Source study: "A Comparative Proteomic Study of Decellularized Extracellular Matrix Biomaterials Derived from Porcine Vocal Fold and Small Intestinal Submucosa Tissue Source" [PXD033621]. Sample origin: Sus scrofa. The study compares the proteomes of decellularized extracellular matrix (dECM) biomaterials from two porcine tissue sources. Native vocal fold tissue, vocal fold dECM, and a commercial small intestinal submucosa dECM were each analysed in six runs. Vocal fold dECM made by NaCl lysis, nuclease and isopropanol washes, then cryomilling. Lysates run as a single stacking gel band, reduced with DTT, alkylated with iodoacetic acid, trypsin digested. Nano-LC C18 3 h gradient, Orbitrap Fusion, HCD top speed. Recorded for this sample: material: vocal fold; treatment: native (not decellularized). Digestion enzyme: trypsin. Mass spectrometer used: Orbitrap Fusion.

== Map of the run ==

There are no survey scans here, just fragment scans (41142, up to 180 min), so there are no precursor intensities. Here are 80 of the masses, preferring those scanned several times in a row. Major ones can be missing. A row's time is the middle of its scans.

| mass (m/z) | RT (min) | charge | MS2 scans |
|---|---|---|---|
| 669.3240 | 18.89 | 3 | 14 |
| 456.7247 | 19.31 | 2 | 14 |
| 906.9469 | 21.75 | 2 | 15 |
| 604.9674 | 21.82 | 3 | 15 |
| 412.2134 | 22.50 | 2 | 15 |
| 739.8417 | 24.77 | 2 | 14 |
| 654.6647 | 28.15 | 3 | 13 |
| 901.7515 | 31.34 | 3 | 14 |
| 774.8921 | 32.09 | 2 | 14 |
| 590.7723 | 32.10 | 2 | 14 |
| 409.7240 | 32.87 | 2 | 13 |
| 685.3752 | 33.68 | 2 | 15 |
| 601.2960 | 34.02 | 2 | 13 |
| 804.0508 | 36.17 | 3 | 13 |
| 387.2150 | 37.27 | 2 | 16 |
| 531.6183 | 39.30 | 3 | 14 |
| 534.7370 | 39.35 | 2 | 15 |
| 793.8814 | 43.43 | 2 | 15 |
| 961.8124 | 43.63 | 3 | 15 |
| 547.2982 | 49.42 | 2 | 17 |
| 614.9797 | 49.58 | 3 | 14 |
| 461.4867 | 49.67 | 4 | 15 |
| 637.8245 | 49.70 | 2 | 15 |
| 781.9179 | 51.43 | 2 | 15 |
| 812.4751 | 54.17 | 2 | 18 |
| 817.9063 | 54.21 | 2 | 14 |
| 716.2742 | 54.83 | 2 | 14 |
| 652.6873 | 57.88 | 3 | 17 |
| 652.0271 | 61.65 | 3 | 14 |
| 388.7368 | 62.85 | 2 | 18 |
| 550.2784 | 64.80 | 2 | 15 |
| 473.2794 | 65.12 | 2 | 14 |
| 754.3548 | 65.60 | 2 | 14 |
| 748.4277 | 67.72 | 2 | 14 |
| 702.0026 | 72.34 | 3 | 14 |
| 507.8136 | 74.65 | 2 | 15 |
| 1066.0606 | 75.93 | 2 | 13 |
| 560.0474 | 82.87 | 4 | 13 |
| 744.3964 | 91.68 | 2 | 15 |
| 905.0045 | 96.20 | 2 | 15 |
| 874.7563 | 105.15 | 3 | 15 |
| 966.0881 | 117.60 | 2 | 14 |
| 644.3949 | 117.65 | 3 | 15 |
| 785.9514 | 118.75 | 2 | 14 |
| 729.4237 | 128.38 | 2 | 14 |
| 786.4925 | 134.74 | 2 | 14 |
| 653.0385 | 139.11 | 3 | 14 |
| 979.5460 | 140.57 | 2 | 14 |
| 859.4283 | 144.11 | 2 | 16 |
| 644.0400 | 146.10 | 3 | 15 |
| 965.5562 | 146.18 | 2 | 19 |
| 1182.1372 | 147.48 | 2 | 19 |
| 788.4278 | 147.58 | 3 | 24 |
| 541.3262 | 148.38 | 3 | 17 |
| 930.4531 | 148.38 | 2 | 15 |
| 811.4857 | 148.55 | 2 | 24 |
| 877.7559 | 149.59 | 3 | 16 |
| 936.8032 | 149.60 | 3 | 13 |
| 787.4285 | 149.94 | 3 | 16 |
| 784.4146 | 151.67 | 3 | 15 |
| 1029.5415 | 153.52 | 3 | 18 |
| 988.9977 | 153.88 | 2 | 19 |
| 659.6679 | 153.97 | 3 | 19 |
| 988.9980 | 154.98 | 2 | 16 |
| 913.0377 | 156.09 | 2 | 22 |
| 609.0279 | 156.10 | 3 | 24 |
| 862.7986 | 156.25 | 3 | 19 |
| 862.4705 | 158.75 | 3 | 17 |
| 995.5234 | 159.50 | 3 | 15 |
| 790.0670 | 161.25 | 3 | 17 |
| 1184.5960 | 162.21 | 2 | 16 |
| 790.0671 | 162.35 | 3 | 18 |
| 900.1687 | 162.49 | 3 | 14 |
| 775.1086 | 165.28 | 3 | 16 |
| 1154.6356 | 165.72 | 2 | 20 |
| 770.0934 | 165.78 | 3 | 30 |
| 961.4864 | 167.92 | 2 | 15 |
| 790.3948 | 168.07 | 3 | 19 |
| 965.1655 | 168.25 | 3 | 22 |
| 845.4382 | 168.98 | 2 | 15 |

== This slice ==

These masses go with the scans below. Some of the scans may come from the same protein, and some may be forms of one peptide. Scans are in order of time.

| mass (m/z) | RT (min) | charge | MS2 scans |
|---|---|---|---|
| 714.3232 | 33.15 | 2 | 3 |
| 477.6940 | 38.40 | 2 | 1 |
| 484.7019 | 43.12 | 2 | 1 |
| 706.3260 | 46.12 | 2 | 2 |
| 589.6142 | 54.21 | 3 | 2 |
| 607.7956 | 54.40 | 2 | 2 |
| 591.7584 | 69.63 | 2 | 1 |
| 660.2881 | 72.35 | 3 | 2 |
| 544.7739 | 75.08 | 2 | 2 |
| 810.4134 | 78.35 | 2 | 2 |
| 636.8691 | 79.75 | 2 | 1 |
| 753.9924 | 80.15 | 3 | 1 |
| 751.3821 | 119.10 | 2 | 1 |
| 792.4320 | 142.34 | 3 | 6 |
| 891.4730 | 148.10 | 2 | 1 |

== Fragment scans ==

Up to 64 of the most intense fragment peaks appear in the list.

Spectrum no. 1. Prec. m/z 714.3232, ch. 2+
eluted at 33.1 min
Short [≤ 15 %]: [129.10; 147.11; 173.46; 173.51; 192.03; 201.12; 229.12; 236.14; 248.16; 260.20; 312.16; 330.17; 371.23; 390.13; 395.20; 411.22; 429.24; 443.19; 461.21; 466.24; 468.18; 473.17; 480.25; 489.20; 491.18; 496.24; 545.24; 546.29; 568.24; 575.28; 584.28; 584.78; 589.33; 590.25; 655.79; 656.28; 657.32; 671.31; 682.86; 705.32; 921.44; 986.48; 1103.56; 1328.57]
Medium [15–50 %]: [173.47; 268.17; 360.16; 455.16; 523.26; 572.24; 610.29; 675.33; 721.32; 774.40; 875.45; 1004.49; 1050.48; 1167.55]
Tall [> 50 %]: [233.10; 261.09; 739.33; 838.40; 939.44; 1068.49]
Proposed peptide: VC(+58.01)VETVESGAM(+15.99)TK - 99%
Protein: Isocitrate dehydrogenase [NADP], mitochondrial (IDH2, P33198)
Annotation: b2 (261.09) | y9 (939.44) | y7 (739.33) | y10 (1068.49) | a2 (233.10) | y8 (838.40) | y11 (1167.55) | y6 (610.29) | b3 (360.16) | y5 (523.26) | b5-18 (572.24) | y10-64 (1004.49) | y9-64 (875.45) | y7-64 (675.33) | y8-64 (774.40) | y7-18 (721.32) | y10-18 (1050.48) | int C(+58.01)VE (390.13) | int VE (229.12) | b4 (489.20) | y11-64 (1103.56) | y3 (395.20) | b6-18 (671.31) | y11-18^2+ (575.28) | y6-64 (546.29) | int VET-18 (312.16) | int TV (201.12) | int VET (330.17) | b5 (590.25) | precursor-18^2+ (705.32) | int C(+58.01)VET (491.18) | a4 (461.21) | y12 (1328.57) | y2 (248.16) | y9-18 (921.44) | y4 (466.24) | y1 (147.11) | y12-17^2+ (656.28) | y1-18 (129.10) | y12-18^2+ (655.79) | y11^2+ M+1 (584.78) | int VETV (429.24) | y11^2+ (584.28)

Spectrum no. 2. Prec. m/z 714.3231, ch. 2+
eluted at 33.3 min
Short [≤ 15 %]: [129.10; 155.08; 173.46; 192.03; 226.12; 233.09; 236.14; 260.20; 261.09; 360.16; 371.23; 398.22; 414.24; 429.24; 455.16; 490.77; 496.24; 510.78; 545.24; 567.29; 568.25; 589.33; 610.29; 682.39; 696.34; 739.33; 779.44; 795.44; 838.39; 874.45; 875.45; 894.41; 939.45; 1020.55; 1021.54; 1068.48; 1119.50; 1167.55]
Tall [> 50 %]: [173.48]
Same precursor as scan 1 and at about the same time. Recurring here: that scan's b2, b3, y6, y7, y8, y9, y10 and y11.
Proposed peptide: VC(+58.01)VETVESGAM(+15.99)TK - 90%
Protein: Isocitrate dehydrogenase [NADP], mitochondrial (IDH2, P33198)
Annotation: y9 (939.45) | b2 (261.09) | a2 (233.09) | y10 (1068.48) | y7 (739.33) | y8 (838.39) | y9-64 (875.45) | y6 (610.29) | y11 (1167.55) | y1-18 (129.10) | b3 (360.16)

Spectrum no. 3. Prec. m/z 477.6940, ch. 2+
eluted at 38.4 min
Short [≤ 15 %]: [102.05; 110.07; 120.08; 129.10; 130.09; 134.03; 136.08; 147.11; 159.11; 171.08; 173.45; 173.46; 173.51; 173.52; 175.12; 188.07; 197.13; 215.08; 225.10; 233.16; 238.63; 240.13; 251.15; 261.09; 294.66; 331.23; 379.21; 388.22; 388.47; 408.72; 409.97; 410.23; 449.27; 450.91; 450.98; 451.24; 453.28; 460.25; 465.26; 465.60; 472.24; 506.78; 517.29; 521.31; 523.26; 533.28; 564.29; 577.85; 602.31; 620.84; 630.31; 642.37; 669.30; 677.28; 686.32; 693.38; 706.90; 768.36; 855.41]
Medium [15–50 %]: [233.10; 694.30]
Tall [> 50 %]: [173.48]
Proposed peptide: C(+58.01)VC(+58.01)GPGFR - 95%
Protein: Latent-transforming growth factor beta-binding protein 4 (A0A480IJJ4)
Annotation: y6 (694.30) | a2 (233.10) | y5 (533.28) | b2 (261.09) | a1 (134.03) | F immonium (120.08) | y1 (175.12) | y4^2+ (238.63) | y3 (379.21)

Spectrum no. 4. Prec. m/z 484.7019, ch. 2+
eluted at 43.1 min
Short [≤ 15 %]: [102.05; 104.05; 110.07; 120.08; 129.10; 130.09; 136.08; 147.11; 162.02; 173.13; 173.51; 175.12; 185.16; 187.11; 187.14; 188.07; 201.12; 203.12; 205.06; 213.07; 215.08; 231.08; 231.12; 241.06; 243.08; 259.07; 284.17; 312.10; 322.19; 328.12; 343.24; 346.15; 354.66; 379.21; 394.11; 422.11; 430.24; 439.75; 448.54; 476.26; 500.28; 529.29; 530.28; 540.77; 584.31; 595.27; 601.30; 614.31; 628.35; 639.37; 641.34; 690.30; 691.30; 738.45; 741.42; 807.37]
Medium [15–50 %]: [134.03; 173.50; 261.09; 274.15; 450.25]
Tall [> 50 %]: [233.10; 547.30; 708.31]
Proposed peptide: C(+58.01)VC(+58.01)PAGFR - 99%
Protein: Latent-transforming growth factor beta-binding protein 4 (A0A480IJJ4)
Annotation: a2 (233.10) | y5 (547.30) | y6 (708.31) | b2 (261.09) | a1 (134.03) | y5^2+ (274.15) | y4 (450.25) | y3 (379.21) | y1 (175.12) | F immonium (120.08) | y6^2+ (354.66) | y5-17 (530.28) | b3 (422.11) | b2-18 (243.08) | y2 (322.19) | a3 (394.11) | y6-17^2+ (346.15) | int C(+58.01)P-28 (231.08) | int C(+58.01)P (259.07)

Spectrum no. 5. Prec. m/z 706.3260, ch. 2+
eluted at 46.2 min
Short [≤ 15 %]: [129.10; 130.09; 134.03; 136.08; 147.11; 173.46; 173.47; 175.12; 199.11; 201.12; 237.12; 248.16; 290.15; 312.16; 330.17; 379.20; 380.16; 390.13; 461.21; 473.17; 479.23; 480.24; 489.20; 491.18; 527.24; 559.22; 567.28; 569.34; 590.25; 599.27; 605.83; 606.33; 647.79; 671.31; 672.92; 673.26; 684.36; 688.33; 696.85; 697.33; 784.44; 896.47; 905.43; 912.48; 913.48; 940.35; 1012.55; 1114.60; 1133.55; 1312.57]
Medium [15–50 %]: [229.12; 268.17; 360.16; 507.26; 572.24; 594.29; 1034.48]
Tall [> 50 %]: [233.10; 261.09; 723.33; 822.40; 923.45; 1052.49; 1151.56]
Against scan 2, the neutral mass is about 15.99 Da lighter. Shared peaks include that scan's b2 and b3. Shifted by that mass: that scan's y6 to 594.29, y7 to 723.33, y8 to 822.40, y9 to 923.45, y10 to 1052.49.
Proposed peptide: VC(+58.01)VETVESGAMTK - 99%
Protein: Isocitrate dehydrogenase [NADP], mitochondrial (IDH2, P33198)
Annotation: y9 (923.45) | b2 (261.09) | a2 (233.10) | y10 (1052.49) | y11 (1151.56) | y7 (723.33) | y8 (822.40) | y6 (594.29) | b3 (360.16) | y10-18 (1034.48) | b5-18 (572.24) | int VE (229.12) | y5 (507.26) | y12 (1312.57) | int C(+58.01)VE (390.13) | y2 (248.16) | y3 (379.20) | int TV (201.12) | y11-18^2+ (567.28) | b4 (489.20) | precursor-18^2+ (697.33) | b6-18 (671.31) | y1 (147.11) | y11-18 (1133.55) | y1-18 (129.10) | y9-18 (905.43) | int VET-18 (312.16) | b5 (590.25) | a4 (461.21) | int VET (330.17) | y12-18^2+ (647.79) | y1-17 (130.09) | int C(+58.01)VET (491.18)

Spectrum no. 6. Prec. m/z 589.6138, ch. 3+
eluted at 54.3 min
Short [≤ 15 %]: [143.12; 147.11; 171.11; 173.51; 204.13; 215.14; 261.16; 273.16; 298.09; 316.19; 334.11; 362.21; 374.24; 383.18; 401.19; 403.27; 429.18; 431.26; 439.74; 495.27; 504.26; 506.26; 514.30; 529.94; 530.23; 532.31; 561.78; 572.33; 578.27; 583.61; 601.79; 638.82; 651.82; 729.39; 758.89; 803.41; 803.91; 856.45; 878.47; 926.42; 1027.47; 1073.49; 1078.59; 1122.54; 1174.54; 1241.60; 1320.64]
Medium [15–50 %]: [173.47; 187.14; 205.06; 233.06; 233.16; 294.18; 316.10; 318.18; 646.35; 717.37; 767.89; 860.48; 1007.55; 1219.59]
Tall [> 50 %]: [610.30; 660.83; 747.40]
Proposed peptide: C(+58.01)ATITPDEARVEEFK - 99%
Protein: Isocitrate dehydrogenase [NADP], mitochondrial (IDH2, P33198)
Annotation: y11^2+ (660.83) | y10^2+ (610.30) | a2 (205.06) | y13^2+ (767.89) | int TI-28 (187.14) | y10 (1219.59) | b2 (233.06) | y12^2+ (717.37) | y2 (294.18) | b3-18 (316.10) | int TI (215.14) | b3 (334.11) | y8^2+ (504.26) | y11 (1320.64) | y1 (147.11) | int TIT (316.19) | y9 (1122.54) | b4-18 (429.18) | b5-18 (530.23) | y11-18^2+ (651.82) | y9^2+ (561.78) | y14^2+ M+1 (803.91) | y13-18^2+ (758.89) | y14^2+ (803.41) | y7^2+ (439.74) | precursor-18^3+ (583.61) | y7 (878.47) | y10-17^2+ (601.79)
Probable co-eluting peptide: VAFITGGGTGIGK/2 at m/z 589.33, with b2 (171.11) | y2 (204.13) | b3 (318.18) | y4 (374.24) | b5 (532.31) | b7 (646.35) | y9 (747.40) | y10 (860.48) | y11 (1007.55) | y12 (1078.59)

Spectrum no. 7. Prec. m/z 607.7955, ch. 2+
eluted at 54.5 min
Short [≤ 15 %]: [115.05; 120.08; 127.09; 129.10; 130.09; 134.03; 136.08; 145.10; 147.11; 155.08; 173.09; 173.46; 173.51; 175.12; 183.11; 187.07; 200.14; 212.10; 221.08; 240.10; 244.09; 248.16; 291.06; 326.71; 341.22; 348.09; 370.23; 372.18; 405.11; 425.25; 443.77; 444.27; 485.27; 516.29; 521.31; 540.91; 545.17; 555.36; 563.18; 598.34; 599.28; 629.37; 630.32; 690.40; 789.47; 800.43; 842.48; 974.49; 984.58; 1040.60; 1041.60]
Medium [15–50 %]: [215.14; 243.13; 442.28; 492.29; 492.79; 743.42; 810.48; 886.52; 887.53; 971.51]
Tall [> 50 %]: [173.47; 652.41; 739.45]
Proposed peptide: GGEC(+58.01)ASPLPGLR - 99%
Protein: Latent-transforming growth factor beta-binding protein 4 (A0A480IJJ4)
Annotation: y6 (652.41) | y7 (739.45) | y4 (442.28) | y9 (971.51) | y8 (810.48) | b3 (244.09) | y1 (175.12) | b6-18 (545.17) | b2 (115.05) | b6 (563.18) | y4-17 (425.25) | int GEC(+58.01) (348.09) | y6^2+ (326.71) | b4 (405.11) | y7^2+ (370.23) | precursor-17^2+ (599.28) | y5 (555.36)

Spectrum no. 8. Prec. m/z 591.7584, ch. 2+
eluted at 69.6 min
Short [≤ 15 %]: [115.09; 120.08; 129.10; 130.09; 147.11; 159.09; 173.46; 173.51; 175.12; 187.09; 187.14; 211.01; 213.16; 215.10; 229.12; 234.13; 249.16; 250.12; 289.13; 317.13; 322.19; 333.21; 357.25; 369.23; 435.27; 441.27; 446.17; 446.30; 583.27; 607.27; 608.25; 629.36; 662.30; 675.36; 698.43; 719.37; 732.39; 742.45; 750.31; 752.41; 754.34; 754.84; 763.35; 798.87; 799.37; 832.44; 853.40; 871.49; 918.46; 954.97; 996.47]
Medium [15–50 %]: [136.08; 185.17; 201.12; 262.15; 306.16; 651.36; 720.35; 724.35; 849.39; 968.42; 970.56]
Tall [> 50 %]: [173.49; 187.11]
Proposed peptide: DVDEC(+58.01)QLFR - 99%
Protein: Latent-transforming growth factor beta-binding protein 4 (A0A480IJJ4)
Annotation: a2 (187.11) | y7 (968.42) | y5 (724.35) | F immonium (120.08) | y1 (175.12) | y6 (853.40) | b2 (215.10) | y2 (322.19) | y3 (435.27)

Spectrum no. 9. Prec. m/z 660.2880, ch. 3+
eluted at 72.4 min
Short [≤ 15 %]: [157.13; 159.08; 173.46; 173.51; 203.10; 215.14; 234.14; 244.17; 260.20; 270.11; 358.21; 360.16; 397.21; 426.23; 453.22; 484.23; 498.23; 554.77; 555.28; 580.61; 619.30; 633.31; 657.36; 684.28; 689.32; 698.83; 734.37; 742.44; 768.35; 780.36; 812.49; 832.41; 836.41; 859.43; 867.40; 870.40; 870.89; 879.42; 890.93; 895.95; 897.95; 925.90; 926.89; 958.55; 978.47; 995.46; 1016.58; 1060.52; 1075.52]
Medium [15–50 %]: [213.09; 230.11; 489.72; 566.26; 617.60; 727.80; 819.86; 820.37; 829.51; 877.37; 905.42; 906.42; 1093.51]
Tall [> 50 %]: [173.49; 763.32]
Proposed peptide: AGPDLASC(+58.01)LDIDEC(+58.01)RER - 90%
Protein: Latent-transforming growth factor beta-binding protein 4 (A0A480IJJ4)
Annotation: y12^2+ (763.32) | y11^2+ (727.80) | y13^2+ (819.86) | y15^3+ (617.60) | y14^2+ (877.37) | y7^2+ (489.72) | int PDLA (397.21) | y15^2+ (925.90) | y10^2+ (684.28) | int GPD (270.11)

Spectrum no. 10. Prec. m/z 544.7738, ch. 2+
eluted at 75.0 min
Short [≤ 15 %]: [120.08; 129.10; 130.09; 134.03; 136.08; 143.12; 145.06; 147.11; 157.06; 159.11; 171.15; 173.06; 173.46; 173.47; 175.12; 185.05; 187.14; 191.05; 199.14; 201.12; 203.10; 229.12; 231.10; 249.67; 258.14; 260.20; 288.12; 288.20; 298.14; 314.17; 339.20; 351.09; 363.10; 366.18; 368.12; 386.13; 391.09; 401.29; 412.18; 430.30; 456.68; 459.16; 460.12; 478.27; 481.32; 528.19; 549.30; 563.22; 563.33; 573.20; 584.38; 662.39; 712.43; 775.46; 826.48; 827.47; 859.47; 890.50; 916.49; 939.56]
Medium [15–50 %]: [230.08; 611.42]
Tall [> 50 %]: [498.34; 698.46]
Proposed peptide: DGGC(+58.01)SLPILR - 99%
Protein: Latent-transforming growth factor beta-binding protein 4 (A0A480IJJ4)
Annotation: y4 (498.34) | y6 (698.46) | y5 (611.42) | b3 (230.08) | y7 (859.47) | b2 (173.06) | y1 (175.12) | y8 (916.49) | a4 (363.10) | y2 (288.20) | a2 (145.06) | int SL (201.12) | y4-17 (481.32) | b4 (391.09) | b5-18 (460.12) | y3 (401.29) | b6-18 (573.20)
Probable co-eluting peptide: VVDLLAPYAK/2 at m/z 544.82, with y1 (147.11) | b2 (199.14) | b3 (314.17) | y4 (478.27) | y5 (549.30) | y6 (662.39) | y8 (890.50)

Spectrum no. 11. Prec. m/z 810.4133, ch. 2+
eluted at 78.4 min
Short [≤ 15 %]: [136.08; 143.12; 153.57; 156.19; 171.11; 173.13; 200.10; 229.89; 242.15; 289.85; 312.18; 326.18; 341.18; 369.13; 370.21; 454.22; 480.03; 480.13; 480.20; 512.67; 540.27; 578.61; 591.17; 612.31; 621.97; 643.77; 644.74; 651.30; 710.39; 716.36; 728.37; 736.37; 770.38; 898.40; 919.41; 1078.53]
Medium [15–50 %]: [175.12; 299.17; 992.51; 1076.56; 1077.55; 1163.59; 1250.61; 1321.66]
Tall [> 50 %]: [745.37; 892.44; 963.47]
Proposed peptide: VAQASSLAFPC(+58.01)AQLR - 99%
Protein: Monocyte differentiation antigen CD14 (A0A8D0WCJ7)
Annotation: y6 (745.37) | y8 (963.47) | y7 (892.44) | y11 (1250.61) | y12 (1321.66) | y10 (1163.59) | b3 (299.17) | y9 (1076.56) | y1 (175.12) | b4 (370.21) | int AQ (200.10) | int QL (242.15) | b8-18 (710.39) | b2 (171.11) | y13-18^2+ (716.36) | a2 (143.12)

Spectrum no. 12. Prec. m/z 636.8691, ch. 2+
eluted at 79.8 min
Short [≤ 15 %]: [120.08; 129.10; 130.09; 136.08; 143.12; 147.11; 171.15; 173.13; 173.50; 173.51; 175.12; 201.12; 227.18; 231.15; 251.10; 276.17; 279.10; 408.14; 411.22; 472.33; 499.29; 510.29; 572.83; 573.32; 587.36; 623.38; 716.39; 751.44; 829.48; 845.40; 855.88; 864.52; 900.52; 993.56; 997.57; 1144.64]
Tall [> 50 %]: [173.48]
Proposed peptide: KFPALEDLALR - 99%
Protein: Monocyte differentiation antigen CD14 (A0A8D0WCJ7)
Annotation: y9 (997.57) | y9^2+ (499.29) | F immonium (120.08) | y8 (900.52) | y1 (175.12) | y10^2+ (572.83) | b2 (276.17) | y7 (829.48) | y10 (1144.64) | y6 (716.39) | y4 (472.33) | y5 (587.36)

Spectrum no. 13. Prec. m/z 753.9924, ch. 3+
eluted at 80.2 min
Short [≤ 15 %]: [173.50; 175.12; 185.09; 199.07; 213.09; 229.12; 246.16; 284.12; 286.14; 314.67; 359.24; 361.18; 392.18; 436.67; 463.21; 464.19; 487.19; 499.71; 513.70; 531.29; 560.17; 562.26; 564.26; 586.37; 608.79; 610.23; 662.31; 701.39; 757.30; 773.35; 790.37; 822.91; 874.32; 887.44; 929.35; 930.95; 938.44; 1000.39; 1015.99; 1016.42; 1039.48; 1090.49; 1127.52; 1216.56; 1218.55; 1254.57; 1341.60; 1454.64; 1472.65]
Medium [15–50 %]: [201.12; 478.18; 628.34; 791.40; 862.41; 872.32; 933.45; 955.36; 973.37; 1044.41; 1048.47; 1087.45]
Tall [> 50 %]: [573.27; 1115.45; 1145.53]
Proposed peptide: REC(+58.01)YFDTAAPDAC(+58.01)DNILAR - 99%
Protein: Latent-transforming growth factor beta-binding protein 4 (A0A480IJJ4)
Annotation: y10 (1145.53) | b9 (1115.45) | y10^2+ (573.27) | b8 (1044.41) | y8 (933.45) | b6 (872.32) | b7-18 (955.36) | y9 (1048.47) | a9 (1087.45) | y7 (862.41) | b7 (973.37) | b7-18^2+ (478.18) | b8-18^2+ (513.70) | y5 (586.37) | int PD (213.09) | b5 (757.30) | b4 (610.23) | b7^2+ (487.19) | y11^2+ (608.79) | int APD (284.12) | y6 (701.39) | y1 (175.12) | y11 (1216.56) | y3 (359.24) | a8 (1016.42) | y2 (246.16) | int PD-28 (185.09) | y10-18^2+ (564.26) | int PDAC(+58.01)D (560.17) | y10-18 (1127.52) | b6^2+ (436.67)

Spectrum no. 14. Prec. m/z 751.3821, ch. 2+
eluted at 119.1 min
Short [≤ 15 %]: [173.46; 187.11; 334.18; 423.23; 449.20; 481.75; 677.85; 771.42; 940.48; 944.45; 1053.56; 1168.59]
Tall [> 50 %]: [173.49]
Proposed peptide: FK(+58.01)DIFQEIFEK - 40%
Protein: Isocitrate dehydrogenase [NADP], mitochondrial (IDH2, P33198), if the peptide is right
Annotation: y9 (1168.59) | y7 (940.48) | b3 (449.20) | y3 (423.23) | y8 (1053.56) | y10^2+ (677.85) | b2 (334.18)

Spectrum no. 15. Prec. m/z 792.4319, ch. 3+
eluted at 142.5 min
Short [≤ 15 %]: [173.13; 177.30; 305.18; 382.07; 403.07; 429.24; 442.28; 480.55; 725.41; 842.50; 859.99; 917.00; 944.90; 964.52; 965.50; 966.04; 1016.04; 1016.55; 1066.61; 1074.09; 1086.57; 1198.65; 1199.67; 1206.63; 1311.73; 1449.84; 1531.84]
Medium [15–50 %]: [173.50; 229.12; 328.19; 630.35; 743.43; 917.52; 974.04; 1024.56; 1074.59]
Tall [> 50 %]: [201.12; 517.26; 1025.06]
Proposed peptide: DIVTNNGVIHLIDQ(+0.98)VLIPDSAK - 85% or DIVTNN(+0.98)GVIHLIDQVLIPDSAK - 10%
Same sequence; the site is what is uncertain.
Protein: Periostin (A0A480MR98)
Annotation, assuming the first: a2 (201.12) | y5 (517.26) | y19^2+ M+1 (1025.06) | b2 (229.12) | y19^2+ (1024.56) | y20^2+ M+1 (1074.59) | y7 (743.43) | b3 (328.19) | y18^2+ (974.04) | y6 (630.35) | y17^2+ (917.00) | y20^2+ (1074.09) | y19-17^2+ M+1 (1016.55) | b4 (429.24) | y19-17^2+ (1016.04) | y13^2+ (725.41) | y10 (1086.57) | y3 (305.18) | y8 (842.50) | y16^2+ (859.99)

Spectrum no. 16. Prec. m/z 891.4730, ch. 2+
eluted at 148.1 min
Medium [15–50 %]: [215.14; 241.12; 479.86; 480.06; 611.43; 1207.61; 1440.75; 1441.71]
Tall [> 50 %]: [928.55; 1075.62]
Proposed peptide: EIVDSYFPVILDMIK - 60%
Protein: Prosaposin (A0A8D1VTM6), if the peptide is right
Annotation: y8 (928.55) | y9 (1075.62) | a2 (215.14) | y12 (1440.75)

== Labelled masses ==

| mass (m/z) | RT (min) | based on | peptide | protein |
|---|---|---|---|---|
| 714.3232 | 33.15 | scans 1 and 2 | VC(+58.01)VETVESGAM(+15.99)TK | IDH2 |
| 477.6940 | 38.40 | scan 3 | C(+58.01)VC(+58.01)GPGFR | Latent-transforming growth factor beta-binding protein 4 (A0A480IJJ4) |
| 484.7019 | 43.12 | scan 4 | C(+58.01)VC(+58.01)PAGFR | Latent-transforming growth factor beta-binding protein 4 (A0A480IJJ4) |
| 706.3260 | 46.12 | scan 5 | VC(+58.01)VETVESGAMTK | IDH2 |
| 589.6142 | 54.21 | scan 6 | C(+58.01)ATITPDEARVEEFK | IDH2 |
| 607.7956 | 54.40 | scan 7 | GGEC(+58.01)ASPLPGLR | Latent-transforming growth factor beta-binding protein 4 (A0A480IJJ4) |
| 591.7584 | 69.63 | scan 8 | DVDEC(+58.01)QLFR | Latent-transforming growth factor beta-binding protein 4 (A0A480IJJ4) |
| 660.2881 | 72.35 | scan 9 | AGPDLASC(+58.01)LDIDEC(+58.01)RER | Latent-transforming growth factor beta-binding protein 4 (A0A480IJJ4) |
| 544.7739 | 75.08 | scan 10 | DGGC(+58.01)SLPILR | Latent-transforming growth factor beta-binding protein 4 (A0A480IJJ4) |
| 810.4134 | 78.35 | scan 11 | VAQASSLAFPC(+58.01)AQLR | Monocyte differentiation antigen CD14 (A0A8D0WCJ7) |
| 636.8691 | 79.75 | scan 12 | KFPALEDLALR | Monocyte differentiation antigen CD14 (A0A8D0WCJ7) |
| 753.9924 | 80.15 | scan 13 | REC(+58.01)YFDTAAPDAC(+58.01)DNILAR | Latent-transforming growth factor beta-binding protein 4 (A0A480IJJ4) |
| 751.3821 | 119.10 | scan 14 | FK(+58.01)DIFQEIFEK (only a guess) | IDH2, if the peptide is right |
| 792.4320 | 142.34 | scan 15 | DIVTNNGVIHLIDQ(+0.98)VLIPDSAK (site uncertain) | Periostin (A0A480MR98) |
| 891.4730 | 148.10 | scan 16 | EIVDSYFPVILDMIK (uncertain) | Prosaposin (A0A8D1VTM6), if the peptide is right |

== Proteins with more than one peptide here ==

- Scans 1, 2, 5 and 6: 2 peptides of Isocitrate dehydrogenase [NADP], mitochondrial (IDH2, P33198). These scans cover residues 82-96 and 370-382 of its 421 residues. Scan 14 may belong here too.
- Scans 3, 4, 7, 8, 9, 10 and 13: 7 peptides of Latent-transforming growth factor beta-binding protein 4 (A0A480IJJ4). These scans cover residues 295-306, 415-424, 620-627, 704-711, 959-975, 1188-1206 and 1260-1268 of its 1631 residues.
- Scans 11 and 12: 2 peptides of Monocyte differentiation antigen CD14 (A0A8D0WCJ7). These scans cover residues 176-190 and 219-229 of its 373 residues.